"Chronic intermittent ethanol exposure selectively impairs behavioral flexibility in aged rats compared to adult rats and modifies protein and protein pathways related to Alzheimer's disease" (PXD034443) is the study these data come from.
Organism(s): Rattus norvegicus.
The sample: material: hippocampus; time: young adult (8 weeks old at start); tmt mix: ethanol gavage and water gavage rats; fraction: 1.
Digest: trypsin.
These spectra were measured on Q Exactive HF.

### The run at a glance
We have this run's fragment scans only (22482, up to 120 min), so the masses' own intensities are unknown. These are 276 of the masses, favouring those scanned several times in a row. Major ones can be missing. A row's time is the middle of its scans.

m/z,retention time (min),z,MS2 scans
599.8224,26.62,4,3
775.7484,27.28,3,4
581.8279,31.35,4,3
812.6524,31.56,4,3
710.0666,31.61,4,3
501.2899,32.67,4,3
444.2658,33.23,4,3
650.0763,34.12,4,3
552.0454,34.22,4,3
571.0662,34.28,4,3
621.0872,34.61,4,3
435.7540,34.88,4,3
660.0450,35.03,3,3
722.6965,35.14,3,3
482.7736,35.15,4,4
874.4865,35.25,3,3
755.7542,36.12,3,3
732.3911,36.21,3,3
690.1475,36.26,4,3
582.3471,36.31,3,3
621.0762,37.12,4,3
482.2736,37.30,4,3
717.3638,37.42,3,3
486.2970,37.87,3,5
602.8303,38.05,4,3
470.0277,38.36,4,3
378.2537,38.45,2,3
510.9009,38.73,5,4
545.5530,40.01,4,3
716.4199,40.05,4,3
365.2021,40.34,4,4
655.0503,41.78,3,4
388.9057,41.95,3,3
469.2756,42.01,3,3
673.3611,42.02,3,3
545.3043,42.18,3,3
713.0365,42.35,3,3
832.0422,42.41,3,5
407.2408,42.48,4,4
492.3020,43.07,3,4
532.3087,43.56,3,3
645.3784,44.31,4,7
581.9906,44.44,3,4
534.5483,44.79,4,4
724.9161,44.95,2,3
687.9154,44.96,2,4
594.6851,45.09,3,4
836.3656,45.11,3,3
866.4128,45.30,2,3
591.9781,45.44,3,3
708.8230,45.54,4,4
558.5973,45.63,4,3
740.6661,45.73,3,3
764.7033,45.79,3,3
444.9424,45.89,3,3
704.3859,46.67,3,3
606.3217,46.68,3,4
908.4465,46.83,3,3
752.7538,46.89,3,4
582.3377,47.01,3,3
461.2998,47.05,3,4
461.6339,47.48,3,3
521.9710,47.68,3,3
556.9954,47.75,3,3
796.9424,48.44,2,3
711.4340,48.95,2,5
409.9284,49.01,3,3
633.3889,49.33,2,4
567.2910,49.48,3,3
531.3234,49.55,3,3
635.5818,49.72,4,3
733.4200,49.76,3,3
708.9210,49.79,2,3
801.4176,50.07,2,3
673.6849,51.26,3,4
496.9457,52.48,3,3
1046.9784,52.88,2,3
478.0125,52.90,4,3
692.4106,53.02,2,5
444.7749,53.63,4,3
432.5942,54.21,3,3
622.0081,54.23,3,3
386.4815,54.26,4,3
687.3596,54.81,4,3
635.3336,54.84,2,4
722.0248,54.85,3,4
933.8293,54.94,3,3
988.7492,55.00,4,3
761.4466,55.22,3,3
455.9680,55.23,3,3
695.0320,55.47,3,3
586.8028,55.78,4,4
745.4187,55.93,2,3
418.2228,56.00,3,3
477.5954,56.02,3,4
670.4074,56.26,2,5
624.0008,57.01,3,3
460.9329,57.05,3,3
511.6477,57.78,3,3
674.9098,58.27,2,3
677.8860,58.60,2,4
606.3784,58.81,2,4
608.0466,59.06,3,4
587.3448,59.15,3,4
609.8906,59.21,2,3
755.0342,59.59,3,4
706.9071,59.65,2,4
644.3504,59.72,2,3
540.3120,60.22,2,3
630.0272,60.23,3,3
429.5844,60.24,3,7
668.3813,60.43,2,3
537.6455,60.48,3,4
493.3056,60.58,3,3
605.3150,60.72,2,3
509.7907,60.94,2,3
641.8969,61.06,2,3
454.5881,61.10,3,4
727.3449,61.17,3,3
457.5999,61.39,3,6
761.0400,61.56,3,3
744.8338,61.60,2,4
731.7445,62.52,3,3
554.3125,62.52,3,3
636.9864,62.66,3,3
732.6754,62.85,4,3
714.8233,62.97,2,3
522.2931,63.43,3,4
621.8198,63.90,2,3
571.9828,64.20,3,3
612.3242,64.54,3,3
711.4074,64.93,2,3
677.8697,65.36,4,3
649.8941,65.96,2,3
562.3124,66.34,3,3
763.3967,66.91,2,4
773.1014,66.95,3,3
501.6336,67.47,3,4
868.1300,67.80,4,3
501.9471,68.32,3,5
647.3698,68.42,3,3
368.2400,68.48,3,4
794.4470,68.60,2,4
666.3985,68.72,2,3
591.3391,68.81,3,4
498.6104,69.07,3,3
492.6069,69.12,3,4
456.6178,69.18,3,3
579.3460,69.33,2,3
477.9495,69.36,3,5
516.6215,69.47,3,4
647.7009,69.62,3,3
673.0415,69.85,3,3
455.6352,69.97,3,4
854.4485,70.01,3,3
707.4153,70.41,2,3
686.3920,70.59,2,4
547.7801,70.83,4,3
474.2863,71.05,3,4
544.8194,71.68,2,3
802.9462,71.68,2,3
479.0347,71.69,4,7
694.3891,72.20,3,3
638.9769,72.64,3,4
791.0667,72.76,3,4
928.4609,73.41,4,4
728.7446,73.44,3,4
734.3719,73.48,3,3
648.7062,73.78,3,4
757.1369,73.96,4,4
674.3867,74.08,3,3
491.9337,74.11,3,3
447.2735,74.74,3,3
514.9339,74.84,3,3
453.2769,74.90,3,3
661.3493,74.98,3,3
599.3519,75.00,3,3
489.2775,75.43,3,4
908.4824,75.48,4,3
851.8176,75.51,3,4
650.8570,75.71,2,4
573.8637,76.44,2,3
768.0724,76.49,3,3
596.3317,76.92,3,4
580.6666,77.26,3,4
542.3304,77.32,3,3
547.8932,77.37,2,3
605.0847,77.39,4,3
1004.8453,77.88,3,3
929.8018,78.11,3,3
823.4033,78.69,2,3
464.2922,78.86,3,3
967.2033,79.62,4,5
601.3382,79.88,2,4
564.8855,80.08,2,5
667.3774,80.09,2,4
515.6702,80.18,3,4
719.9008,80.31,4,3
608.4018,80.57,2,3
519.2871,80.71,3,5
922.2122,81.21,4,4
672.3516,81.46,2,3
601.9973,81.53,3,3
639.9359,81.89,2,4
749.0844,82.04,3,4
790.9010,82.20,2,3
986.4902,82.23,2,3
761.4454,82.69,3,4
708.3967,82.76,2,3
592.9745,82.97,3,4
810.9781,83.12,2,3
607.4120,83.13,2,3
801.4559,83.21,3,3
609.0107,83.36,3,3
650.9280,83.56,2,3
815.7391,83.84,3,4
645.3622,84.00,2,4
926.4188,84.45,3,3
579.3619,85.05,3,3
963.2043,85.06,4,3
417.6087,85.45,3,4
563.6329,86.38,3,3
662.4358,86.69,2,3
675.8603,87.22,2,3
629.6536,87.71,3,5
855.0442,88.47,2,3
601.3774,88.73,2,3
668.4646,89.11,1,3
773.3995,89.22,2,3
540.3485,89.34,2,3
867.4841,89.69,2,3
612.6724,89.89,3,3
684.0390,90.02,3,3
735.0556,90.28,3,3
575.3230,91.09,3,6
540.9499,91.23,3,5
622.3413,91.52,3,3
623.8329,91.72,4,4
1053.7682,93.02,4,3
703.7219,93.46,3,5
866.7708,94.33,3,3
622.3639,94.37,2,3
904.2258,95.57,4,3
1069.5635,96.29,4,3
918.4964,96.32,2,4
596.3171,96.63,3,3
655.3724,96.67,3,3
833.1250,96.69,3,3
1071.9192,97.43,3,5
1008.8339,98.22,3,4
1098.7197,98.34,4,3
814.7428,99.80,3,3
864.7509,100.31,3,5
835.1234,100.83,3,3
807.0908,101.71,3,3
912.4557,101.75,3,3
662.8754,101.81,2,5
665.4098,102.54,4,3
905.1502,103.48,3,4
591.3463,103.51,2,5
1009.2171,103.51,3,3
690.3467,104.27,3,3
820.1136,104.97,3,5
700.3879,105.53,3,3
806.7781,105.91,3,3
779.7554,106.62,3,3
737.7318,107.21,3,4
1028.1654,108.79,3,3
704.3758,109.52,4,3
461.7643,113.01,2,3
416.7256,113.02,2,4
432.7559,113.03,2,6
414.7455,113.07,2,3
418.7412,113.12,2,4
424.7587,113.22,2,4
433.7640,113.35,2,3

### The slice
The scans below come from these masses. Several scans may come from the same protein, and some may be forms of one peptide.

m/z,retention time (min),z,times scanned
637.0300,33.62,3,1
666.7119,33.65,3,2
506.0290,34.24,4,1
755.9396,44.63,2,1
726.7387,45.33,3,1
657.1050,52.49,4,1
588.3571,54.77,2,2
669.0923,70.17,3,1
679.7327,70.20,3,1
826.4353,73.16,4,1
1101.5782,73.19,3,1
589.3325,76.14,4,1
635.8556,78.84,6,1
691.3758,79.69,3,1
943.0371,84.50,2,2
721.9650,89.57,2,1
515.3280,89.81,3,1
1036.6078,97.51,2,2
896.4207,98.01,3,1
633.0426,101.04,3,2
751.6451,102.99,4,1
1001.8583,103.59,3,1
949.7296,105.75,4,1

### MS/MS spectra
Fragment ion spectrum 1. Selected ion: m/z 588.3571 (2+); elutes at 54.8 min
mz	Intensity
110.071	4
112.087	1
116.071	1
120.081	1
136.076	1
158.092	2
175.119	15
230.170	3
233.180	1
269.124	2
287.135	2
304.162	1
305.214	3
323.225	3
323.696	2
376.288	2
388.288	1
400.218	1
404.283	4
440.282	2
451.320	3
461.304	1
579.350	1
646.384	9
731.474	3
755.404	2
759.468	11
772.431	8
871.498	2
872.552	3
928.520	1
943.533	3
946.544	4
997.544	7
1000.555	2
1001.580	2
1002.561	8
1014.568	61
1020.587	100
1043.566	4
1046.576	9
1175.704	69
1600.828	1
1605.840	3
Fragment annotation:
| m/z | ion |
|---|---|
| 175.119 | y1 +R |
| 304.162 | y2 +E |
| 772.431 | y7 |
| 404.283 | b1 +[TMTpro]-V |
| 461.304 | b2 +G |
| 646.384 | b4 +QG |
| 759.468 | b5 +L |
| 872.552 | b6 +I |
| 158.092 | y1-NH3 |
| 287.135 | y2-NH3 |
| 400.218 | y3-NH3 |
| 755.404 | y7-NH3 |
| 376.288 | a1 |
| 731.474 | a5 |
| 579.350 | precursor-H2O++ |
| 1175.704 | precursor |
| 112.087 | Imm-R-NH3 |
| 305.214 | whole tag |
Suggested sequence: [TMTpro]-VGQGLIER
Conf.: secure
Alternatives: -
Protein: Trafficking protein particle complex subunit 6B (Trappc6b, D3ZES2)

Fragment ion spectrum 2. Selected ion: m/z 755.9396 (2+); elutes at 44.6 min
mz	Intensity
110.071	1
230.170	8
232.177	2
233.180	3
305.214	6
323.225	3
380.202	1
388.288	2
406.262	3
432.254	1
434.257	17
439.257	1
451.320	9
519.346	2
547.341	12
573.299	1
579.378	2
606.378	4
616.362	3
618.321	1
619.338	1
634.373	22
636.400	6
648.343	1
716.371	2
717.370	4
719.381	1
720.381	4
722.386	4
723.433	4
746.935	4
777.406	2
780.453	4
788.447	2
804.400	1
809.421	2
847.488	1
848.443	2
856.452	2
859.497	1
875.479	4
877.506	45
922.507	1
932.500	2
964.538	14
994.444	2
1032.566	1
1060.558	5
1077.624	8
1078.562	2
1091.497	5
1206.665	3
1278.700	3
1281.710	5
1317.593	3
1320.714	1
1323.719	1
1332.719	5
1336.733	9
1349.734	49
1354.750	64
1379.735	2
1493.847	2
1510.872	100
Fragment annotation:
| m/z | ion |
|---|---|
| 451.320 | y1 +K[TMTpro] |
| 579.378 | y2 +Q |
| 636.400 | y3 +G |
| 723.433 | y4 +S |
| 780.453 | y5 +G |
| 877.506 | y6 +P |
| 439.257 | y6++ |
| 964.538 | y7 +S |
| 1077.624 | y8 +L |
| 434.257 | b1 +[TMTpro]-E |
| 547.341 | b2 +L |
| 634.373 | b3 +S |
| 788.447 | b5 +PG |
| 875.479 | b6 +S |
| 932.500 | b7 +G |
| 1060.558 | b8 +Q |
| 859.497 | y6-H2O |
| 616.362 | b3-H2O |
| 406.262 | a1 |
| 519.346 | a2 |
| 606.378 | a3 |
| 847.488 | a6 |
| 1032.566 | a8 |
| 746.935 | precursor-H2O++ |
| 1510.872 | precursor |
| 305.214 | whole tag |
Suggested sequence: [TMTpro]-ELSPGSGQK[TMTpro]
Conf.: secure
Alternatives: -
Protein: Rho GTPase-activating protein 44 (Arhgap44, F1LQX4)

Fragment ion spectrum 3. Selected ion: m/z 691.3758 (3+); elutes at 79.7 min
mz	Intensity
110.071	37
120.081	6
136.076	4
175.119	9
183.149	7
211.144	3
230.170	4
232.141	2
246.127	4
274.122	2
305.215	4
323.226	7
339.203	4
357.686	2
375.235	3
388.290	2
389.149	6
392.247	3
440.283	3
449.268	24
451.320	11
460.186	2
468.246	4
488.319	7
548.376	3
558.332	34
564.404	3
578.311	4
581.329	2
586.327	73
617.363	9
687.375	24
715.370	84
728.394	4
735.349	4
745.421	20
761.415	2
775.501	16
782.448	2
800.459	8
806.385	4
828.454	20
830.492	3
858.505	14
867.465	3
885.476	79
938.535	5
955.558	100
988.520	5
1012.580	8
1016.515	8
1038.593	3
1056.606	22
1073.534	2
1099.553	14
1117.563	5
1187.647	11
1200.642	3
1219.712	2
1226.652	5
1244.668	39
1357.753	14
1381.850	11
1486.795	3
Fragment annotation:
| m/z | ion |
|---|---|
| 175.119 | y1 +R |
| 375.235 | y3 +SL |
| 488.319 | y4 +L |
| 617.363 | y5 +E |
| 745.421 | y6 +Q |
| 858.505 | y7 +L |
| 955.558 | y8 +P |
| 1056.606 | y9 +T |
| 1187.647 | y10 +M |
| 1244.668 | y11 +G |
| 1357.753 | y12 +L |
| 1486.795 | y13 +E |
| 392.247 | b1 +[TMTpro]-S |
| 449.268 | b2 +G |
| 586.327 | b3 +H |
| 715.370 | b4 +E |
| 828.454 | b5 +L |
| 885.476 | b6 +G |
| 1016.515 | b7 +M |
| 1117.563 | b8 +T |
| 938.535 | y8-NH3 |
| 1038.593 | y9-H2O |
| 1226.652 | y11-H2O |
| 867.465 | b6-H2O |
| 1099.553 | b8-H2O |
| 558.332 | a3 |
| 687.375 | a4 |
| 800.459 | a5 |
| 988.520 | a7 |
| 183.149 | int(PL-CO) |
| 211.144 | int(PL) |
| 339.203 | int(PLQ) |
| 468.246 | int(PLQE) |
| 581.329 | int(PLQEL) |
| 110.071 | Imm-H |
| 305.215 | whole tag |
Suggested sequence: [TMTpro]-SGHELGMTPLQELSLR
Conf.: secure
Alternatives: -
Protein: Brefeldin A-inhibited guanine nucleotide-exchange protein 2 (Arfgef2, Q7TSU1)

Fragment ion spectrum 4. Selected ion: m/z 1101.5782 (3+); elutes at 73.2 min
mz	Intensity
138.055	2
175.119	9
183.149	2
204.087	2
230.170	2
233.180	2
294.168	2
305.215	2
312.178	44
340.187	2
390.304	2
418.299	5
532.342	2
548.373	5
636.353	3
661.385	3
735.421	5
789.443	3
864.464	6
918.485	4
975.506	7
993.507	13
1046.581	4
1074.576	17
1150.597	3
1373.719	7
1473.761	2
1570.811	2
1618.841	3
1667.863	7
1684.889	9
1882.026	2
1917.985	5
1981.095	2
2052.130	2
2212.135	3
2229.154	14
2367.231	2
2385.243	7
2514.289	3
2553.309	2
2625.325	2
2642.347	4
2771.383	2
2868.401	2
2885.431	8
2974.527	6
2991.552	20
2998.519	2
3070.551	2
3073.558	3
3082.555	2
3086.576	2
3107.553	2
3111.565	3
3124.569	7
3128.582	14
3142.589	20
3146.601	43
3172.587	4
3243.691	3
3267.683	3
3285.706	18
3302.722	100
Fragment annotation:
| m/z | ion |
|---|---|
| 175.119 | y1 +R |
| 312.178 | y2 +H |
| 1150.597 | y10 |
| 1684.889 | y15 |
| 2229.154 | y20 |
| 2385.243 | y22 +GV |
| 2514.289 | y23 +E |
| 2642.347 | y24 +Q |
| 2771.383 | y25 +E |
| 2885.431 | y26 +N |
| 418.299 | b1 +[TMTpro]-L |
| 532.342 | b2 +N |
| 661.385 | b3 +E |
| 789.443 | b4 +Q |
| 918.485 | b5 +E |
| 975.506 | b6 +G |
| 1074.576 | b7 +V |
| 1618.841 | b12 |
| 2991.552 | b25 |
| 294.168 | y2-H2O |
| 1473.761 | y13-NH3 |
| 1570.811 | y14-NH3 |
| 1667.863 | y15-NH3 |
| 2212.135 | y20-NH3 |
| 2367.231 | y22-H2O |
| 2625.325 | y24-NH3 |
| 2868.401 | y26-NH3 |
| 2974.527 | b25-NH3 |
| 3111.565 | b26-NH3 |
| 390.304 | a1 |
| 1046.581 | a7 |
| 3302.722 | precursor |
| 305.215 | whole tag |
Suggested sequence: [TMTpro]-LNEQEGVPSVFNPPPSRPLQVNTADHR
Conf.: probable
Alternatives: -
Protein: Fas associated factor family member 2 (Faf2, A0A0G2JTA0)

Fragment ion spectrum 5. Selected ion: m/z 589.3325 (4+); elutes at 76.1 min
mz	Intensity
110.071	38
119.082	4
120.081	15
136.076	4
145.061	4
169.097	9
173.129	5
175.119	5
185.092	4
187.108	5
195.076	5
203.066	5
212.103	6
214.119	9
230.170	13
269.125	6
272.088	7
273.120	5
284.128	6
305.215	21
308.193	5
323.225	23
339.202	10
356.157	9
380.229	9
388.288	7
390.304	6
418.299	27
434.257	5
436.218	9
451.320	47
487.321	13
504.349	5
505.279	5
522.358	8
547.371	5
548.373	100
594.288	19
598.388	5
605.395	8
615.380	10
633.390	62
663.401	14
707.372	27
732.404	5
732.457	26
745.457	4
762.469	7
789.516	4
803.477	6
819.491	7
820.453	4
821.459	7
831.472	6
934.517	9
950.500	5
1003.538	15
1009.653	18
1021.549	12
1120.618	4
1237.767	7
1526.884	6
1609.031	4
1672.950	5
Fragment annotation:
| m/z | ion |
|---|---|
| 451.320 | y1 +K[TMTpro] |
| 548.373 | y2 +P |
| 663.401 | y3 +D |
| 762.469 | y4 +V |
| 418.299 | b1 +[TMTpro]-L |
| 633.390 | b3 +SQ |
| 732.457 | b4 +V |
| 819.491 | b5 +S |
| 934.517 | b6 +D |
| 1021.549 | b7 +S |
| 1120.618 | b8 +V |
| 487.321 | b2-H2O |
| 615.380 | b3-H2O |
| 1003.538 | b7-H2O |
| 390.304 | a1 |
| 605.395 | a3 |
| 145.061 | int(SG) |
| 169.097 | int(VS-H2O) |
| 187.108 | int(VS) |
| 203.066 | int(SD) |
| 273.120 | int(SGQ) |
| 305.215 | whole tag |
Suggested sequence: [TMTpro]-LSQVSDSVSGQTVVDPK[TMTpro]
Conf.: secure
Alternatives: -
Protein: Pre-mRNA-processing factor 6 (Prpf6, A1A5S1)

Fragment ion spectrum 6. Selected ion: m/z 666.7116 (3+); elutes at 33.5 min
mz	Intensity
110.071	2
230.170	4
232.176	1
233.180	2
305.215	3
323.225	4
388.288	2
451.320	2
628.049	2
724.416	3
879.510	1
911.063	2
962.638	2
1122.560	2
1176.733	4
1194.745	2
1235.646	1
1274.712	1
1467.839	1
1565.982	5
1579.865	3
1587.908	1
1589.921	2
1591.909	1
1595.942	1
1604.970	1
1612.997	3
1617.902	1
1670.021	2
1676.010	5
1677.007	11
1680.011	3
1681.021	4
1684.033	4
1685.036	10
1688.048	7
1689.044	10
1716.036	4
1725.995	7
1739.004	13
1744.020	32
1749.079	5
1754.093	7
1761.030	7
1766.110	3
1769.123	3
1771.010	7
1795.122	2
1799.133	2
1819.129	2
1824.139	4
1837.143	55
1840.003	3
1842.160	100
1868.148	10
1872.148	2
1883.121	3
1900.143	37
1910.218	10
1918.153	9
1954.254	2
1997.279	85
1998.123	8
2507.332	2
Fragment annotation:
| m/z | ion |
|---|---|
| 451.320 | y1 +K[TMTpro] |
| 724.416 | y4 +EGS |
| 1274.712 | b5 |
| 962.638 | b3-H3PO4 |
| 1176.733 | b5-H3PO4 |
| 1998.123 | precursor |
| 305.215 | whole tag |
Suggested sequence: [TMTpro]-RK[TMTpro]S[Phospho]VDEGSK[TMTpro]
Conf.: probable
Alternatives: -
Protein: USP6 N-terminal-like protein (Usp6nl, A0A8I6AXD4)

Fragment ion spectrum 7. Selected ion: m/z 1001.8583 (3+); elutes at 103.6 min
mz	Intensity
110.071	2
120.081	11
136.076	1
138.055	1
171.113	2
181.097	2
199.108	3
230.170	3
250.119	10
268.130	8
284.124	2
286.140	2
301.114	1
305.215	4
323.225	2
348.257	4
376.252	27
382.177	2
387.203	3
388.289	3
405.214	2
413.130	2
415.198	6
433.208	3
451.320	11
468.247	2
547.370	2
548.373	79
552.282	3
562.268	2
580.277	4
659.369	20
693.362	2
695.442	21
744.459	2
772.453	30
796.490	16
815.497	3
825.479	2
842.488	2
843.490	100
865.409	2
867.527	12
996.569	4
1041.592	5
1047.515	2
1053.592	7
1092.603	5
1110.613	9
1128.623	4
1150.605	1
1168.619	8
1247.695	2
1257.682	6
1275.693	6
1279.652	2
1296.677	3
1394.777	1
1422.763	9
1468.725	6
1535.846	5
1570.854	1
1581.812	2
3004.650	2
Fragment annotation:
| m/z | ion |
|---|---|
| 451.320 | y1 +K[TMTpro] |
| 548.373 | y2 +P |
| 695.442 | y3 +F |
| 796.490 | y4 +T |
| 867.527 | y5 +A |
| 996.569 | y6 +E |
| 1053.592 | y7 +G |
| 1168.619 | y8 +N[Deamidated] |
| 1296.677 | y9 +Q |
| 1468.725 | y11 +GD |
| 1581.812 | y12 +I |
| 376.252 | b1 +[TMTpro]-A |
| 659.369 | b4 +PGE |
| 772.453 | b5 +L |
| 843.490 | b6 +A |
| 1041.592 | b8 +PT |
| 1128.623 | b9 +S |
| 1275.693 | b10 +F |
| 1422.763 | b11 +F |
| 1535.846 | b12 +I |
| 1150.605 | y8-H2O |
| 1279.652 | y9-NH3 |
| 825.479 | b6-H2O |
| 1110.613 | b9-H2O |
| 1257.682 | b10-H2O |
| 348.257 | a1 |
| 744.459 | a5 |
| 815.497 | a6 |
| 1247.695 | a10 |
| 171.113 | int(IG) |
| 181.097 | int(PT-H2O) |
| 199.108 | int(PT) |
| 268.130 | int(PTS-H2O) |
| 284.124 | int(PGE) |
| 286.140 | int(PTS) |
| 301.114 | int(GDQ) |
| 382.177 | int(SFF) |
| 433.208 | int(PTSF) |
| 468.247 | int(PGELA) |
| 580.277 | int(PTSFF) |
| 693.362 | int(PTSFFI) |
| 120.081 | Imm-F |
| 305.215 | whole tag |
Suggested sequence: [TMTpro]-APGELAPTSFFIGDQN[Deamidated]GEATFPK[TMTpro]
Conf.: secure
Alternatives: -
Protein: Centrosomal protein 170B (Cep170b, D4A1G8)

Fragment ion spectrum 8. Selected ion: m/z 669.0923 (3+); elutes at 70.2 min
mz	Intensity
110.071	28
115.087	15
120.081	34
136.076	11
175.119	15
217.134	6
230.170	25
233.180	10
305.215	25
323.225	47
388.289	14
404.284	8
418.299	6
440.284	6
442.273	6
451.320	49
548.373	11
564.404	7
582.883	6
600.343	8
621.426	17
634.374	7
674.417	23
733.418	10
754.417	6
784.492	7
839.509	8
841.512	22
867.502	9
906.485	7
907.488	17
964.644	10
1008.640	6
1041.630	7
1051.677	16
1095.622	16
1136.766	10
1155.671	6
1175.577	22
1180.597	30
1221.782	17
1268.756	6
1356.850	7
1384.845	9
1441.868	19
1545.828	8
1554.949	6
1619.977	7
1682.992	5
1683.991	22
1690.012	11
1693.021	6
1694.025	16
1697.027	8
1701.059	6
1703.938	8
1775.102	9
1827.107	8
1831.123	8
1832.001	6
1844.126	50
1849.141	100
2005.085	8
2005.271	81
Fragment annotation:
| m/z | ion |
|---|---|
| 451.320 | y1 +K[TMTpro] |
| 564.404 | y2 +I |
| 621.426 | y3 +G |
| 784.492 | y4 +Y |
| 841.512 | y5 +G |
| 1041.630 | y7 +SL |
| 1155.671 | y8 +N |
| 1268.756 | y9 +L |
| 964.644 | b3 +[TMTpro]-K[TMTpro]LN |
| 1051.677 | b4 +S |
| 582.883 | b5++ +L |
| 1221.782 | b6 +G |
| 1384.845 | b7 +Y |
| 1441.868 | b8 +G |
| 1554.949 | b9 +I |
| 1356.850 | a7 |
| 2005.271 | precursor |
| 136.076 | Imm-Y |
| 305.215 | whole tag |
Suggested sequence: [TMTpro]-K[TMTpro]LNSLGYGIK[TMTpro]
Conf.: secure
Alternatives: -
Protein: Transcription termination factor 2, mitochondrial (Mterf2, Q5XIE2)

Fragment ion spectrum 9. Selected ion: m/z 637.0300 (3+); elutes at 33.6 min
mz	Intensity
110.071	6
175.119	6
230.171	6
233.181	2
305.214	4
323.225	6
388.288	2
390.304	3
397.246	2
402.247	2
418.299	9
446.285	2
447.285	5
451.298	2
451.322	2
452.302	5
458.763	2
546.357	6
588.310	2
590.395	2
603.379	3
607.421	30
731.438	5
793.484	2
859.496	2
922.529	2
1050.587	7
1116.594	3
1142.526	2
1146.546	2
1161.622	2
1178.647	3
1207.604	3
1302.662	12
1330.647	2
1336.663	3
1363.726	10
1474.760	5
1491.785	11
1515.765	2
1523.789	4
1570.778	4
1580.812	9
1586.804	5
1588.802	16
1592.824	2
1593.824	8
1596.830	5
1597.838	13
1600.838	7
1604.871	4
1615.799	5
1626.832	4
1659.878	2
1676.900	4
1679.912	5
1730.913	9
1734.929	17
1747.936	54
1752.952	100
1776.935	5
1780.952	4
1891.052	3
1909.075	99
Fragment annotation:
| m/z | ion |
|---|---|
| 175.119 | y1 +R |
| 607.421 | y2 +K[TMTpro] |
| 793.484 | y4 +AD |
| 397.246 | y4++ |
| 922.529 | y5 +E |
| 1050.587 | y7 +GA |
| 1178.647 | y8 +Q |
| 1363.726 | y10 +GQ |
| 1491.785 | y11 +Q |
| 418.299 | b1 +[TMTpro]-L |
| 546.357 | b2 +Q |
| 603.379 | b3 +G |
| 731.438 | b4 +Q |
| 859.496 | b5 +Q |
| 1116.594 | b8 +GAE |
| 1302.662 | b10 +AD |
| 590.395 | y2-NH3 |
| 1161.622 | y8-NH3 |
| 1474.760 | y11-NH3 |
| 390.304 | a1 |
| 1909.075 | precursor |
| 305.214 | whole tag |
Suggested sequence: [TMTpro]-LQGQQGAEADK[TMTpro]R
Conf.: secure
Alternatives: -
Protein: Rho GTPase-activating protein 44 (Arhgap44, F1LQX4)

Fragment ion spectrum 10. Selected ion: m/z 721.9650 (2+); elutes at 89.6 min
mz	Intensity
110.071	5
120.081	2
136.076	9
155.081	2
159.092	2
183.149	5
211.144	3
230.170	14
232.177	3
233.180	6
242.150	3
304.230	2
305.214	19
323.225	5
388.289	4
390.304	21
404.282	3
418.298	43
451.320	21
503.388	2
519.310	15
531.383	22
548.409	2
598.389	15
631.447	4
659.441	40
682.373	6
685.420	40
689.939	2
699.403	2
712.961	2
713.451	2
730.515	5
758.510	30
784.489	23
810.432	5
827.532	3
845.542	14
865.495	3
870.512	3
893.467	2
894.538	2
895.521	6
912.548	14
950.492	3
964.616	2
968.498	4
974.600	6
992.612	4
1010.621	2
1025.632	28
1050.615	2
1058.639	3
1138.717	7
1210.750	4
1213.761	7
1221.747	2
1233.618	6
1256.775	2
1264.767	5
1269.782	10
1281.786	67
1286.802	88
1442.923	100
Fragment annotation:
| m/z | ion |
|---|---|
| 451.320 | y1 +K[TMTpro] |
| 598.389 | y2 +F |
| 685.420 | y3 +S |
| 784.489 | y4 +V |
| 912.548 | y5 +Q |
| 1025.632 | y6 +L |
| 418.298 | b1 +[TMTpro]-I |
| 531.383 | b2 +L |
| 659.441 | b3 +Q |
| 758.510 | b4 +V |
| 845.542 | b5 +S |
| 992.612 | b6 +F |
| 894.538 | y5-H2O |
| 895.521 | y5-NH3 |
| 827.532 | b5-H2O |
| 974.600 | b6-H2O |
| 390.304 | a1 |
| 503.388 | a2 |
| 631.447 | a3 |
| 730.515 | a4 |
| 964.616 | a6 |
| 712.961 | precursor-H2O++ |
| 713.451 | precursor-NH3++ |
| 1442.923 | precursor |
| 242.150 | int(LQ) |
| 120.081 | Imm-F |
| 305.214 | whole tag |
Suggested sequence: [TMTpro]-ILQVSFK[TMTpro]
Conf.: secure
Alternatives: -
Protein: ELAV-like protein 1 (Elavl1, B5DF91)

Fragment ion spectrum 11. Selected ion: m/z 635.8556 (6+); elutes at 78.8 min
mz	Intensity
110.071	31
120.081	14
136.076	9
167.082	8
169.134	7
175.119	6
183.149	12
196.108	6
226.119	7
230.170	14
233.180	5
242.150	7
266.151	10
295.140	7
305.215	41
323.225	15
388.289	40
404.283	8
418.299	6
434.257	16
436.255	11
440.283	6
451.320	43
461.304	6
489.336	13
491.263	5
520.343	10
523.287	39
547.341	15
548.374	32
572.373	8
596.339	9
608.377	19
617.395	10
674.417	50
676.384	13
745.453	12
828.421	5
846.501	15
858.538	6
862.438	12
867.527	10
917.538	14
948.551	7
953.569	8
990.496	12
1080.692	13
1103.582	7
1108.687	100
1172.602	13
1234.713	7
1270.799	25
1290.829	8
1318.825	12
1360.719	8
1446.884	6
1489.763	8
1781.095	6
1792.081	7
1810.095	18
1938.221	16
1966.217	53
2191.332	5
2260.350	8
Fragment annotation:
| m/z | ion |
|---|---|
| 451.320 | y1 +K[TMTpro] |
| 548.374 | y2 +P |
| 434.257 | b1 +[TMTpro]-E |
| 547.341 | b2 +L |
| 676.384 | b3 +E |
| 1108.687 | b4 +K[TMTpro] |
| 1318.825 | b6 +PI |
| 1446.884 | b7 +Q |
| 1966.217 | b9 +SK[TMTpro] |
| 2191.332 | b11 +PQ |
| 617.395 | y3-H3PO4 |
| 674.417 | y4-H3PO4 |
| 745.453 | y5-H3PO4 |
| 846.501 | y6-H3PO4 |
| 917.538 | y7-H3PO4 |
| 2260.350 | b12-H3PO4 |
| 1080.692 | a4 |
| 1290.829 | a6 |
| 1938.221 | a9 |
| 226.119 | int(PQ) |
| 242.150 | int(IQ) |
| 520.343 | int(SK[TMTpro]) |
| 858.538 | int(PIQSK[TMTpro]) |
| 305.215 | whole tag |
Suggested sequence: [TMTpro]-ELEK[TMTpro]PIQSK[TMTpro]PQS[Phospho]PVIQATAGS[Phospho]PK[TMTpro]
Conf.: probable
Alternatives: -
Protein: Brefeldin A-inhibited guanine nucleotide-exchange protein 2 (Arfgef2, Q7TSU1)

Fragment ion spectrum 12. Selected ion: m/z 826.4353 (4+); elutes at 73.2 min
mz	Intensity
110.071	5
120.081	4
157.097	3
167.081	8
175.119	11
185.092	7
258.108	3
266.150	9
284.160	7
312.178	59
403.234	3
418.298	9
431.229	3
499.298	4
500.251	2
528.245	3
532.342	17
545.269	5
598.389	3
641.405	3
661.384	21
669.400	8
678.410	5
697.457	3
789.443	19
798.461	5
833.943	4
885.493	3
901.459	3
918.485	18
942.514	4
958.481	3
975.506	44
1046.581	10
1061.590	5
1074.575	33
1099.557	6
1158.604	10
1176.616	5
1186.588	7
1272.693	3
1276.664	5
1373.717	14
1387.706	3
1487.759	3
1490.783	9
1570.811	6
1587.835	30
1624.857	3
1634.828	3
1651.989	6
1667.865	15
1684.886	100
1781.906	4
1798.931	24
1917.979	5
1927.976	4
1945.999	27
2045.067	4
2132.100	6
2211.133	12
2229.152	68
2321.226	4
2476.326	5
The same neutral mass as scan 4, at another charge and at about the same time. Shared peaks include that scan's b4, b5, b6, b7, y1, y2, y15 and y20.
Fragment annotation:
| m/z | ion |
|---|---|
| 175.119 | y1 +R |
| 312.178 | y2 +H |
| 1490.783 | y13 |
| 1587.835 | y14 +P |
| 1684.886 | y15 +P |
| 1798.931 | y16 +N |
| 1945.999 | y17 +F |
| 2045.067 | y18 +V |
| 2132.100 | y19 +S |
| 2229.152 | y20 +P |
| 418.298 | b1 +[TMTpro]-L |
| 532.342 | b2 +N |
| 661.384 | b3 +E |
| 789.443 | b4 +Q |
| 918.485 | b5 +E |
| 975.506 | b6 +G |
| 1074.575 | b7 +V |
| 1570.811 | y14-NH3 |
| 1667.865 | y15-NH3 |
| 833.943 | y15-H2O++ |
| 1781.906 | y16-NH3 |
| 1927.976 | y17-H2O |
| 2211.133 | y20-H2O |
| 901.459 | b5-NH3 |
| 958.481 | b6-NH3 |
| 1487.759 | b11-NH3 |
| 1046.581 | a7 |
| 157.097 | int(GV) |
| 167.081 | int(PS-H2O) |
| 185.092 | int(PS) |
| 258.108 | int(EQ) |
| 266.150 | int(VPS-H2O) |
| 284.160 | int(VPS) |
| 431.229 | int(PSVF) |
| 545.269 | int(PSVFN) |
| 110.071 | Imm-H |
| 120.081 | Imm-F |
Suggested sequence: [TMTpro]-LNEQEGVPSVFNPPPSRPLQVNTADHR
Conf.: secure
Alternatives: -
Protein: Fas associated factor family member 2 (Faf2, A0A0G2JTA0)

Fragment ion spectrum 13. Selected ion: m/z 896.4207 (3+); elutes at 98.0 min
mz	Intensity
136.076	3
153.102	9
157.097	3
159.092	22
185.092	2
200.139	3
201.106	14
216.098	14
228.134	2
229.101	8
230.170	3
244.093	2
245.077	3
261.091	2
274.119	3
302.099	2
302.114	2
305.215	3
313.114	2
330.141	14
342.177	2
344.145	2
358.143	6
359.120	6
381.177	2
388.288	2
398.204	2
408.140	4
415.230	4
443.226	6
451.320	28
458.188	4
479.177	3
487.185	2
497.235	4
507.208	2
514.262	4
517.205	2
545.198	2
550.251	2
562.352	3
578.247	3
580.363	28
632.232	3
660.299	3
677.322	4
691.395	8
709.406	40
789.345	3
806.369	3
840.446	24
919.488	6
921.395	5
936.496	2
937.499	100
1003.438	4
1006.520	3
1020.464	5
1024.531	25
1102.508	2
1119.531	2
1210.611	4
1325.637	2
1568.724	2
Fragment annotation:
| m/z | ion |
|---|---|
| 451.320 | y1 +K[TMTpro] |
| 580.363 | y2 +E |
| 709.406 | y3 +E |
| 840.446 | y4 +M |
| 937.499 | y5 +P |
| 1024.531 | y6 +S |
| 1210.611 | y7 +W |
| 1325.637 | y8 +D |
| 1568.724 | y11 +GGE |
| 216.098 | b2 +TN |
| 330.141 | b3 +N |
| 443.226 | b4 +I |
| 514.262 | b5 +A |
| 677.322 | b6 +Y |
| 806.369 | b7 +E |
| 921.395 | b8 +D |
| 1020.464 | b9 +V |
| 1119.531 | b10 +V |
| 562.352 | y2-H2O |
| 691.395 | y3-H2O |
| 919.488 | y5-H2O |
| 1006.520 | y6-H2O |
| 313.114 | b3-NH3 |
| 497.235 | b5-NH3 |
| 660.299 | b6-NH3 |
| 789.345 | b7-NH3 |
| 1003.438 | b9-NH3 |
| 1102.508 | b10-NH3 |
| 415.230 | a4 |
| 157.097 | int(VG) |
| 185.092 | int(SP) |
| 200.139 | int(NI-CO) |
| 201.106 | int(PM-CO) |
| 228.134 | int(NI) |
| 229.101 | int(PM) |
| 244.093 | int(GGE) |
| 245.077 | int(ED) |
| 261.091 | int(ME) |
| 274.119 | int(WS) |
| 302.099 | int(GED) |
| 302.114 | int(DW) |
| 342.177 | int(NNI) |
| 344.145 | int(EDV) |
| 358.143 | int(PME) |
| 359.120 | int(GGED) |
| 408.140 | int(YED) |
| 479.177 | int(AYED) |
| 487.185 | int(PMEE) |
| 507.208 | int(YEDV) |
| 136.076 | Imm-Y |
| 159.092 | Imm-W |
| 305.215 | whole tag |
Suggested sequence: TNNIAYEDVVGGEDWSPMEEK[TMTpro]
Conf.: secure
Alternatives: -
Protein: Secretogranin-2 (Scg2, P10362)

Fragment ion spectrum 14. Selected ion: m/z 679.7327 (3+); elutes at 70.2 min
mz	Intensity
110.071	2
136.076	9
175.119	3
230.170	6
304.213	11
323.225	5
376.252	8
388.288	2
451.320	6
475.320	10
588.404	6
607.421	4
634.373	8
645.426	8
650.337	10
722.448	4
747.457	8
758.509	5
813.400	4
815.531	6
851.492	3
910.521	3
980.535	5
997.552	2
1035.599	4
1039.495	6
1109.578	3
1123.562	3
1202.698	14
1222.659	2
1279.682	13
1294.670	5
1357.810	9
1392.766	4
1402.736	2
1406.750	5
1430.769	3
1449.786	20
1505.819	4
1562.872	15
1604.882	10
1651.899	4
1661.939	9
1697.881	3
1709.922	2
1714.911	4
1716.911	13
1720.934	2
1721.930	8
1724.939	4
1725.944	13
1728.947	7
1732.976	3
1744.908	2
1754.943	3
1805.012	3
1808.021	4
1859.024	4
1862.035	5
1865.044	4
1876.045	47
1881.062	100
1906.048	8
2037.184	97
Fragment annotation:
| m/z | ion |
|---|---|
| 451.320 | y1 +K[TMTpro] |
| 607.421 | y2 +R |
| 304.213 | y2++ |
| 722.448 | y3 +D |
| 851.492 | y4 +E |
| 980.535 | y5 +E |
| 1109.578 | y6 +E |
| 1222.659 | y7 +I |
| 1279.682 | y8 +G |
| 1392.766 | y9 +I |
| 1449.786 | y10 +G |
| 1562.872 | y11 +I |
| 1661.939 | y12 +V |
| 376.252 | b1 +[TMTpro]-A |
| 475.320 | b2 +V |
| 588.404 | b3 +I |
| 645.426 | b4 +G |
| 758.509 | b5 +I |
| 815.531 | b6 +G |
| 1430.769 | b11 |
| 2037.184 | precursor |
Suggested sequence: [TMTpro]-AVIGIGIEEEDRK[TMTpro]
Conf.: secure
Alternatives: -
Protein: Pre-mRNA-processing factor 6 (Prpf6, A1A5S1)

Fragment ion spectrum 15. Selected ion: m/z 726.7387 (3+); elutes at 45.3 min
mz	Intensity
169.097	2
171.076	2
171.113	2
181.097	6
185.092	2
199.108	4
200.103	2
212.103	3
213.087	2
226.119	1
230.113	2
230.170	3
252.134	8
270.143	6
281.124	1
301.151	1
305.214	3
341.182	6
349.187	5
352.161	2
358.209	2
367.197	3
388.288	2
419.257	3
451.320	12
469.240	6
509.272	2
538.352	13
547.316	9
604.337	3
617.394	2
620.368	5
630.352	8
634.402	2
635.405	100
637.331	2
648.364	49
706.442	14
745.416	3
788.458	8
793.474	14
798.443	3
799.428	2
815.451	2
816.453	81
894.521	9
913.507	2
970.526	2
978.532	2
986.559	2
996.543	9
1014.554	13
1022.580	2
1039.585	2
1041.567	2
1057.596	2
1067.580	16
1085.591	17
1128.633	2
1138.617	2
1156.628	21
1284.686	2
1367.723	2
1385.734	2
Fragment annotation:
| m/z | ion |
|---|---|
| 451.320 | y1 +K[TMTpro] |
| 538.352 | y2 +S |
| 635.405 | y3 +P |
| 706.442 | y4 +A |
| 793.474 | y5 +S |
| 894.521 | y6 +T |
| 1022.580 | y7 +Q |
| 419.257 | b1 +[TMTpro]-N |
| 547.316 | b2 +Q |
| 648.364 | b3 +T |
| 745.416 | b4 +P |
| 816.453 | b5 +A |
| 913.507 | b6 +P |
| 1014.554 | b7 +T |
| 1085.591 | b8 +A |
| 1156.628 | b9 +A |
| 1284.686 | b10 +Q |
| 1385.734 | b11 +T |
| 617.394 | y3-H2O |
| 630.352 | b3-H2O |
| 798.443 | b5-H2O |
| 799.428 | b5-NH3 |
| 996.543 | b7-H2O |
| 1067.580 | b8-H2O |
| 1138.617 | b9-H2O |
| 1367.723 | b11-H2O |
| 620.368 | a3 |
| 788.458 | a5 |
| 986.559 | a7 |
| 1057.596 | a8 |
| 1128.633 | a9 |
| 169.097 | int(PA) |
| 171.113 | int(TP-CO) |
| 181.097 | int(TP-H2O) |
| 185.092 | int(PS) |
| 199.108 | int(TP) |
| 200.103 | int(AQ) |
| 212.103 | int(QT-H2O) |
| 230.113 | int(QT) |
| 252.134 | int(TPA-H2O) |
| 270.143 | int(TPA) |
| 301.151 | int(AQT) |
| 341.182 | int(APTA) |
| 367.197 | int(TPAP) |
| 469.240 | int(PTAAQ) |
| 509.272 | int(PAPTAA) |
| 305.214 | whole tag |
Suggested sequence: [TMTpro]-NQTPAPTAAQTSAPSK[TMTpro]
Conf.: secure
Alternatives: -
Protein: Disco-interacting protein 2 homolog B (Dip2b, A0ABK0M0J6)

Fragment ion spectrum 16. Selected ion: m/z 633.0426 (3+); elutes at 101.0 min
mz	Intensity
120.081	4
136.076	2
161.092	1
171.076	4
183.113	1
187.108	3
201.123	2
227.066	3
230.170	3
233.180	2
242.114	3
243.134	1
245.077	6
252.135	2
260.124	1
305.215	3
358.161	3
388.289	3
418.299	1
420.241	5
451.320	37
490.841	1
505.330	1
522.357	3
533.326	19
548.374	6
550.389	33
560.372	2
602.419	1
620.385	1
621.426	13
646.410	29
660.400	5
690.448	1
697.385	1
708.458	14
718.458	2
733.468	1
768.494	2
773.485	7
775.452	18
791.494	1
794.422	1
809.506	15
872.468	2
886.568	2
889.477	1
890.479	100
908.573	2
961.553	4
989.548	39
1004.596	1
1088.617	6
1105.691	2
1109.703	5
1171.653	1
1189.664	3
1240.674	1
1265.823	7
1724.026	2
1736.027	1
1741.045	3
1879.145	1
Fragment annotation:
| m/z | ion |
|---|---|
| 451.320 | y1 +K[TMTpro] |
| 550.389 | y2 +V |
| 621.426 | y3 +A |
| 708.458 | y4 +S |
| 809.506 | y5 +T |
| 908.573 | y6 +V |
| 420.241 | b1 +[TMTpro]-D |
| 533.326 | b2 +I |
| 646.410 | b3 +L |
| 775.452 | b4 +E |
| 890.479 | b5 +D |
| 989.548 | b6 +V |
| 1088.617 | b7 +V |
| 1189.664 | b8 +T |
| 690.448 | y4-H2O |
| 791.494 | y5-H2O |
| 872.468 | b5-H2O |
| 1171.653 | b8-H2O |
| 505.330 | a2 |
| 961.553 | a6 |
| 183.113 | int(VT-H2O) |
| 201.123 | int(VT) |
| 227.066 | int(ED-H2O) |
| 242.114 | int(TSA-H2O) |
| 243.134 | int(LE) |
| 245.077 | int(ED) |
| 260.124 | int(TSA) |
| 358.161 | int(LED) |
| 305.215 | whole tag |
Suggested sequence: [TMTpro]-DILEDVVTSAVK[TMTpro]
Conf.: secure
Alternatives: -
Protein: Brefeldin A-inhibited guanine nucleotide-exchange protein 2 (Arfgef2, Q7TSU1)

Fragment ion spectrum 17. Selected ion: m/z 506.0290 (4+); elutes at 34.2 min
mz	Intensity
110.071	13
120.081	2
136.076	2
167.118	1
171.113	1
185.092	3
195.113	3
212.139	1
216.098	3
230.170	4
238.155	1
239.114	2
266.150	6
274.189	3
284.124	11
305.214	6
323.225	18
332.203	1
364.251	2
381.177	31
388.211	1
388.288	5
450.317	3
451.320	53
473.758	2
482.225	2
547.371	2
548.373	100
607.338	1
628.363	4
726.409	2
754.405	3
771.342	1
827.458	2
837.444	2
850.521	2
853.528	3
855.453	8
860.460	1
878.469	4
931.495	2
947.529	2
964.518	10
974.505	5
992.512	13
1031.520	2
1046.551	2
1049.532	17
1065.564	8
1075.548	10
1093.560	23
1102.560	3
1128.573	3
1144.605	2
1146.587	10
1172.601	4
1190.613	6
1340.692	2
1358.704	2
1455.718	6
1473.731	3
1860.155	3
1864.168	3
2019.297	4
Fragment annotation:
| m/z | ion |
|---|---|
| 451.320 | y1 +K[TMTpro] |
| 548.373 | y2 +P |
| 332.203 | y3++ +D |
| 607.338 | b3 +[TMTpro]-SQS |
| 754.405 | b4 +F |
| 855.453 | b5 +T |
| 992.512 | b6 +H |
| 1093.560 | b7 +T |
| 1190.613 | b8 +P |
| 1358.704 | b10 +PA |
| 1473.731 | b11 +D |
| 837.444 | b5-H2O |
| 974.505 | b6-H2O |
| 1075.548 | b7-H2O |
| 1172.601 | b8-H2O |
| 1340.692 | b10-H2O |
| 1455.718 | b11-H2O |
| 364.251 | a1 |
| 726.409 | a4 |
| 827.458 | a5 |
| 964.518 | a6 |
| 1065.564 | a7 |
| 167.118 | int(PP-CO) |
| 195.113 | int(PP) |
| 216.098 | int(QS) |
| 239.114 | int(TH) |
| 266.150 | int(PPA) |
| 284.124 | int(PAD) |
| 381.177 | int(PPAD) |
| 110.071 | Imm-H |
| 120.081 | Imm-F |
| 305.214 | whole tag |
Suggested sequence: [TMTpro]-SQSFTHTPPADPK[TMTpro]
Conf.: secure
Alternatives: -
Protein: Centrosomal protein 170B (Cep170b, D4A1G8)

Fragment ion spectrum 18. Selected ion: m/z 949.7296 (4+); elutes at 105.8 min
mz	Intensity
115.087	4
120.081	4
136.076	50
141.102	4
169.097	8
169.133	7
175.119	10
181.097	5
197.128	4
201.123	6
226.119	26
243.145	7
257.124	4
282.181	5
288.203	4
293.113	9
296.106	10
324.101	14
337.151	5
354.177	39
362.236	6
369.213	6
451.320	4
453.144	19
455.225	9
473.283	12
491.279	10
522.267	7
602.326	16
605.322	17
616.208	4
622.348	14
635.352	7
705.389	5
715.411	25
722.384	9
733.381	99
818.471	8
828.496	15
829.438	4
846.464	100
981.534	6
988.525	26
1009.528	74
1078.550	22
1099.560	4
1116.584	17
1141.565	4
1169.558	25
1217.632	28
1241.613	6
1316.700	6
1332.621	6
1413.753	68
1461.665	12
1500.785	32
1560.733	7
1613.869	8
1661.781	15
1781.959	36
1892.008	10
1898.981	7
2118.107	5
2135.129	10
Fragment annotation:
| m/z | ion |
|---|---|
| 175.119 | y1 +R |
| 288.203 | y2 +L |
| 473.283 | y4 +NA |
| 602.326 | y5 +E |
| 715.411 | y6 +L |
| 828.496 | y7 +I |
| 988.525 | y8 +C[Carbamidomethyl] |
| 1116.584 | y9 +Q |
| 1217.632 | y10 +T |
| 1316.700 | y11 +V |
| 1413.753 | y12 +P |
| 1500.785 | y13 +S |
| 1613.869 | y14 +L |
| 1781.959 | y16 +PA |
| 2135.129 | y19 +PQQ |
| 362.236 | b1 +[TMTpro]-G |
| 491.279 | b2 +E |
| 605.322 | b3 +N |
| 733.381 | b4 +Q |
| 846.464 | b5 +L |
| 1009.528 | b6 +Y |
| 1169.558 | b7 +C[Carbamidomethyl] |
| 1332.621 | b8 +Y |
| 1461.665 | b9 +E |
| 1560.733 | b10 +V |
| 1661.781 | b11 +T |
| 1099.560 | y9-NH3 |
| 1892.008 | y17-H2O |
| 2118.107 | y19-NH3 |
| 829.438 | b5-NH3 |
| 705.389 | a4 |
| 818.471 | a5 |
| 981.534 | a6 |
| 1141.565 | a7 |
| 141.102 | int(PA-CO) |
| 169.097 | int(PA) |
| 169.133 | int(PV-CO) |
| 197.128 | int(PV) |
| 201.123 | int(VT) |
| 226.119 | int(PQ) |
| 257.124 | int(QQ) |
| 282.181 | int(PAL) |
| 293.113 | int(YE) |
| 296.106 | int(YC[Carbamidomethyl]-CO) |
| 324.101 | int(YC[Carbamidomethyl]) |
| 354.177 | int(PQQ) |
| 369.213 | int(PALS) |
| 453.144 | int(C[Carbamidomethyl]YE) |
| 455.225 | int(TPQQ) |
| 522.267 | int(PQQPA) |
| 616.208 | int(YC[Carbamidomethyl]YE) |
| 635.352 | int(PQQPAL) |
| 136.076 | Imm-Y |
Suggested sequence: [TMTpro]-GENQLYC[Carbamidomethyl]YEVTPQQPALSPVTQC[Carbamidomethyl]ILENALR
Conf.: secure
Alternatives: -
Protein: Coronin-7 (Coro7, O35828)

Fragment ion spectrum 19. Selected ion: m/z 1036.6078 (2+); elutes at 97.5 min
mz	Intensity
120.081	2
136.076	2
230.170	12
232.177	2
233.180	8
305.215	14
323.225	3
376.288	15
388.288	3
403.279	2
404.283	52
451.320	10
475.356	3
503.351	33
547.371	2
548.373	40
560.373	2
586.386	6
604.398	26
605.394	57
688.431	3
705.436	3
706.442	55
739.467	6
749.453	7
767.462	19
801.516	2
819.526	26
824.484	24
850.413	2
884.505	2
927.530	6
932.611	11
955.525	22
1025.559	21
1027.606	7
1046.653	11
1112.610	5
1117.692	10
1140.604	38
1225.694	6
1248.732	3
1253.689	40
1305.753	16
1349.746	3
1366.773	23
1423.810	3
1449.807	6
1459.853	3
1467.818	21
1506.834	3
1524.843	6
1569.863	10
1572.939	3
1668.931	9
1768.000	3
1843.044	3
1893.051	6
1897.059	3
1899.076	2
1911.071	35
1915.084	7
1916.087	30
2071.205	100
Fragment annotation:
| m/z | ion |
|---|---|
| 451.320 | y1 +K[TMTpro] |
| 548.373 | y2 +P |
| 605.394 | y3 +G |
| 706.442 | y4 +T |
| 819.526 | y5 +L |
| 932.611 | y6 +L |
| 1046.653 | y7 +N |
| 1117.692 | y8 +A |
| 1248.732 | y9 +M |
| 1305.753 | y10 +G |
| 1569.863 | y12 +TY |
| 1668.931 | y13 +V |
| 404.283 | b1 +[TMTpro]-V |
| 503.351 | b2 +V |
| 604.398 | b3 +T |
| 767.462 | b4 +Y |
| 824.484 | b5 +G |
| 955.525 | b6 +M |
| 1140.604 | b8 +AN |
| 1253.689 | b9 +L |
| 1366.773 | b10 +L |
| 1467.818 | b11 +T |
| 1524.843 | b12 +G |
| 688.431 | y4-H2O |
| 801.516 | y5-H2O |
| 586.386 | b3-H2O |
| 749.453 | b4-H2O |
| 1349.746 | b10-NH3 |
| 1449.807 | b11-H2O |
| 1506.834 | b12-H2O |
| 376.288 | a1 |
| 475.356 | a2 |
| 739.467 | a4 |
| 927.530 | a6 |
| 1112.610 | a8 |
| 1225.694 | a9 |
| 1027.606 | precursor-H2O++ |
| 136.076 | Imm-Y |
| 305.215 | whole tag |
Suggested sequence: [TMTpro]-VVTYGMANLLTGPK[TMTpro]
Conf.: secure
Alternatives: -
Protein: Synaptic vesicle membrane protein VAT-1 homolog (Vat1, Q3MIE4)

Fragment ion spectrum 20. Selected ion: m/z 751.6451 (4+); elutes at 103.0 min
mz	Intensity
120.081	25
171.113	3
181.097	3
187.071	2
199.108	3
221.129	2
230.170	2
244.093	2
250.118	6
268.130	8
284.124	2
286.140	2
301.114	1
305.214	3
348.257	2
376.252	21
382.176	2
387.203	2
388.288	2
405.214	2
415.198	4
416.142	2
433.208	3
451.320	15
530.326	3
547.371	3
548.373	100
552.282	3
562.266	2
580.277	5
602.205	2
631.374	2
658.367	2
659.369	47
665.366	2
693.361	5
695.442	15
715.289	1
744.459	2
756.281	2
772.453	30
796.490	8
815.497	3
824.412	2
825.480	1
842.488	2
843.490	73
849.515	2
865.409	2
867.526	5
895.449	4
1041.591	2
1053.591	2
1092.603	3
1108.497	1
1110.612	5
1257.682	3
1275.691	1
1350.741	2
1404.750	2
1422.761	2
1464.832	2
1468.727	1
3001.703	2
The same neutral mass as scan 7, in a different charge state. Recurring here: that scan's b11, y1, y2, y3, y4, y5, y7 and y11.
Fragment annotation:
| m/z | ion |
|---|---|
| 451.320 | y1 +K[TMTpro] |
| 548.373 | y2 +P |
| 695.442 | y3 +F |
| 796.490 | y4 +T |
| 867.526 | y5 +A |
| 1053.591 | y7 +GE |
| 1468.727 | y11 |
| 376.252 | b1 +[TMTpro]-A |
| 530.326 | b3 +PG |
| 659.369 | b4 +E |
| 772.453 | b5 +L |
| 843.490 | b6 +A |
| 1041.591 | b8 +PT |
| 1275.691 | b10 +SF |
| 1422.761 | b11 +F |
| 849.515 | y5-H2O |
| 825.480 | b6-H2O |
| 1110.612 | b9-H2O |
| 1257.682 | b10-H2O |
| 1404.750 | b11-H2O |
| 348.257 | a1 |
| 631.374 | a4 |
| 744.459 | a5 |
| 815.497 | a6 |
| 171.113 | int(IG) |
| 181.097 | int(PT-H2O) |
| 187.071 | int(GE) |
| 199.108 | int(PT) |
| 244.093 | int(DQ) |
| 268.130 | int(PTS-H2O) |
| 284.124 | int(PGE) |
| 286.140 | int(PTS) |
| 301.114 | int(GDQ) |
| 382.176 | int(SFF) |
| 416.142 | int(GDQN[Deamidated]) |
| 433.208 | int(PTSF) |
| 580.277 | int(PTSFF) |
| 693.361 | int(PTSFFI) |
| 120.081 | Imm-F |
| 305.214 | whole tag |
Suggested sequence: [TMTpro]-APGELAPTSFFIGDQN[Deamidated]GEATFPK[TMTpro]
Conf.: probable
Alternatives: -
Protein: Centrosomal protein 170B (Cep170b, D4A1G8)

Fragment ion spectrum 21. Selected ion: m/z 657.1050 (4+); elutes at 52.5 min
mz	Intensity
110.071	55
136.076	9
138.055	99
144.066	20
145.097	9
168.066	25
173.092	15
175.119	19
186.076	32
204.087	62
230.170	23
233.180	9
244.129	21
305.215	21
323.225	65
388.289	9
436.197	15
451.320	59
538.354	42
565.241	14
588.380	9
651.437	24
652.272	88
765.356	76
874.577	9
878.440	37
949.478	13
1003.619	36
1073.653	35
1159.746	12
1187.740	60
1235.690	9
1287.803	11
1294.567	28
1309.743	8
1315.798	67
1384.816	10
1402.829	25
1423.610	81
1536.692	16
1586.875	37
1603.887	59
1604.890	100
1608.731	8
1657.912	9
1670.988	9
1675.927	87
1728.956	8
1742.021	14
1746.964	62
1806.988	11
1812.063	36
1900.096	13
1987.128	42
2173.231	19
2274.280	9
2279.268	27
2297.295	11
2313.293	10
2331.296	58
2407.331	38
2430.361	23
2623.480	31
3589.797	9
Fragment annotation:
| m/z | ion |
|---|---|
| 175.119 | y1 +R |
| 436.197 | y3 +TC[Carbamidomethyl] |
| 565.241 | y4 +E |
| 652.272 | y5 +S |
| 765.356 | y6 +L |
| 878.440 | y7 +L |
| 949.478 | y8 +A |
| 874.577 | b2 +[TMTpro]-K[TMTpro]H |
| 1003.619 | b3 +E |
| 1187.740 | b5 +AL |
| 1315.798 | b6 +Q |
| 1402.829 | b7 +S |
| 1604.890 | b9 +SD |
| 1675.927 | b10 +A |
| 1746.964 | b11 +A |
| 1384.816 | b7-H2O |
| 1586.875 | b9-H2O |
| 1657.912 | b10-H2O |
| 1728.956 | b11-H2O |
| 1159.746 | a5 |
| 1287.803 | a6 |
| 110.071 | Imm-H |
| 305.215 | whole tag |
Suggested sequence: [TMTpro]-K[TMTpro]HEALQSSDAALLSETC[Carbamidomethyl]R selected as M+1
Conf.: secure
Alternatives: -
Protein: Ectopic P-granules 5 autophagy tethering factor (Epg5, A0A0G2JZ84)

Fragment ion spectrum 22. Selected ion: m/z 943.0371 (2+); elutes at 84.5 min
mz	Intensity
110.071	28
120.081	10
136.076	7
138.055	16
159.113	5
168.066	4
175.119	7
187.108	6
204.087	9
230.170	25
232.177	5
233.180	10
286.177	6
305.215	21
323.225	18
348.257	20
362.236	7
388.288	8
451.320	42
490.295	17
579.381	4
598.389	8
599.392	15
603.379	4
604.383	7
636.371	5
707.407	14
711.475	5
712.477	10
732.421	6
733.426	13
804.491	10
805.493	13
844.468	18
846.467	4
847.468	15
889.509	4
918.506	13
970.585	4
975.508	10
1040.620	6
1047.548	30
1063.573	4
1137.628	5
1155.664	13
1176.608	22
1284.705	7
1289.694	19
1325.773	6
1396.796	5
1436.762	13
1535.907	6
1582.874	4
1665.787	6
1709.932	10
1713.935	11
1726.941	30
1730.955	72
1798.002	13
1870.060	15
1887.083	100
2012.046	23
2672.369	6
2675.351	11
Fragment annotation:
| m/z | ion |
|---|---|
| 451.320 | y1 +K[TMTpro] |
| 598.389 | y2 +F |
| 711.475 | y3 +L |
| 362.236 | b1 +[TMTpro]-G |
| 490.295 | b2 +Q |
| 603.379 | b3 +L |
| 732.421 | b4 +E |
| 846.467 | b5 +N |
| 120.081 | Imm-F |
| 305.215 | whole tag |
Suggested sequence: [TMTpro]-GQLENAEQLFK[TMTpro]
Conf.: probable
Alternatives: -
Protein: Tetratricopeptide repeat domain 19 (Ttc19, A0ABK0LKK9)

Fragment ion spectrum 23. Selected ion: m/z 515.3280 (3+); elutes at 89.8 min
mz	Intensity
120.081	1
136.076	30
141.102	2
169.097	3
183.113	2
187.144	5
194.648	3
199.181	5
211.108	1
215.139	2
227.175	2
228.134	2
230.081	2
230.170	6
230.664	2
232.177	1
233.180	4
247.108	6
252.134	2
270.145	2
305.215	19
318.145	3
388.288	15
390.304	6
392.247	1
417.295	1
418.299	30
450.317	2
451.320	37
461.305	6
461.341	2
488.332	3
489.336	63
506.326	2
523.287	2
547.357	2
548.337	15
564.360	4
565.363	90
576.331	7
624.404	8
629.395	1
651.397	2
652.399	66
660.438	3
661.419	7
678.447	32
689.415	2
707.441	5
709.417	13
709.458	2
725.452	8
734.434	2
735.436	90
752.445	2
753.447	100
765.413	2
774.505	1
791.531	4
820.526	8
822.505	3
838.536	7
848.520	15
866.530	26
Fragment annotation:
| m/z | ion |
|---|---|
| 451.320 | y1 +K[TMTpro] |
| 565.363 | y2 +N |
| 678.447 | y3 +L |
| 791.531 | y4 +L |
| 418.299 | b1 +[TMTpro]-L |
| 489.336 | b2 +A |
| 652.399 | b3 +Y |
| 753.447 | b4 +T |
| 866.530 | b5 +L |
| 548.337 | y2-NH3 |
| 660.438 | y3-H2O |
| 661.419 | y3-NH3 |
| 774.505 | y4-NH3 |
| 735.436 | b4-H2O |
| 848.520 | b5-H2O |
| 390.304 | a1 |
| 461.341 | a2 |
| 624.404 | a3 |
| 725.452 | a4 |
| 838.536 | a5 |
| 187.144 | int(TL-CO) |
| 199.181 | int(LL-CO) |
| 215.139 | int(TL) |
| 227.175 | int(LL) |
| 228.134 | int(LN) |
| 136.076 | Imm-Y |
| 305.215 | whole tag |
Suggested sequence: [TMTpro]-LAYTLLNK[TMTpro]
Conf.: secure
Alternatives: -
Protein: Disco-interacting protein 2 homolog B (Dip2b, A0ABK0M0J6)

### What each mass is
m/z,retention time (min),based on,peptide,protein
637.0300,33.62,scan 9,[TMTpro]-LQGQQGAEADK[TMTpro]R,Arhgap44
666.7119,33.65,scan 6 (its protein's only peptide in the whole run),[TMTpro]-RK[TMTpro]S[Phospho]VDEGSK[TMTpro],Usp6nl (rests on one peptide)
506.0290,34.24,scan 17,[TMTpro]-SQSFTHTPPADPK[TMTpro],Cep170b
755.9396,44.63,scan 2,[TMTpro]-ELSPGSGQK[TMTpro],Arhgap44
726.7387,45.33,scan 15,[TMTpro]-NQTPAPTAAQTSAPSK[TMTpro],Dip2b
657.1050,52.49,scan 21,[TMTpro]-K[TMTpro]HEALQSSDAALLSETC[Carbamidomethyl]R selected as M+1,Epg5
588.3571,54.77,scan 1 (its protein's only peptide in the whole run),[TMTpro]-VGQGLIER,Trappc6b (rests on one peptide)
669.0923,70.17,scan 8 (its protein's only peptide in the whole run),[TMTpro]-K[TMTpro]LNSLGYGIK[TMTpro],Mterf2 (rests on one peptide)
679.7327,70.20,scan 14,[TMTpro]-AVIGIGIEEEDRK[TMTpro],Prpf6
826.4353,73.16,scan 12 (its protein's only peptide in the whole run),[TMTpro]-LNEQEGVPSVFNPPPSRPLQVNTADHR,Faf2 (rests on one peptide)
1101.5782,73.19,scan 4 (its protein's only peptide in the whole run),[TMTpro]-LNEQEGVPSVFNPPPSRPLQVNTADHR,Faf2 (rests on one peptide)
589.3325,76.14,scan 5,[TMTpro]-LSQVSDSVSGQTVVDPK[TMTpro],Prpf6
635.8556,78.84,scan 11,[TMTpro]-ELEK[TMTpro]PIQSK[TMTpro]PQS[Phospho]PVIQATAGS[Phospho]PK[TMTpro],Arfgef2
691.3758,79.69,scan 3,[TMTpro]-SGHELGMTPLQELSLR,Arfgef2
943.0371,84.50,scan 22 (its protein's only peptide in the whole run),[TMTpro]-GQLENAEQLFK[TMTpro],Ttc19 (rests on one peptide)
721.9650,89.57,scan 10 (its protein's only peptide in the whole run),[TMTpro]-ILQVSFK[TMTpro],Elavl1 (rests on one peptide)
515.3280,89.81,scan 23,[TMTpro]-LAYTLLNK[TMTpro],Dip2b
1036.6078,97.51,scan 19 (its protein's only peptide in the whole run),[TMTpro]-VVTYGMANLLTGPK[TMTpro],Vat1 (rests on one peptide)
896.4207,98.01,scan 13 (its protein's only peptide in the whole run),TNNIAYEDVVGGEDWSPMEEK[TMTpro],Scg2 (rests on one peptide)
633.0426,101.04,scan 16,[TMTpro]-DILEDVVTSAVK[TMTpro],Arfgef2
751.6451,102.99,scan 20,[TMTpro]-APGELAPTSFFIGDQN[Deamidated]GEATFPK[TMTpro],Cep170b
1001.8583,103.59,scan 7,[TMTpro]-APGELAPTSFFIGDQN[Deamidated]GEATFPK[TMTpro],Cep170b
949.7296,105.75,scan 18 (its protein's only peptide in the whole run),[TMTpro]-GENQLYC[Carbamidomethyl]YEVTPQQPALSPVTQC[Carbamidomethyl]ILENALR,Coro7 (rests on one peptide)

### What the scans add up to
- Scans 2 and 9: 2 peptides of Rho GTPase-activating protein 44 (Arhgap44, F1LQX4). These scans cover residues 54-65 and 596-604 of its 814 residues.
- Scans 3, 11 and 16: 3 peptides of Brefeldin A-inhibited guanine nucleotide-exchange protein 2 (Arfgef2, Q7TSU1). These scans cover residues 207-229, 298-309 and 552-567 of its 1791 residues.
- Scans 5 and 14: 2 peptides of Pre-mRNA-processing factor 6 (Prpf6, A1A5S1). These scans cover residues 255-271 and 528-540 of its 941 residues.
- Scans 7, 17 and 20: 2 peptides of Centrosomal protein 170B (Cep170b, D4A1G8). These scans cover residues 419-431 and 778-800 of its 1575 residues.
- Scans 15 and 23: 2 peptides of Disco-interacting protein 2 homolog B (Dip2b, A0ABK0M0J6). These scans cover residues 68-83 and 378-385 of its 1618 residues.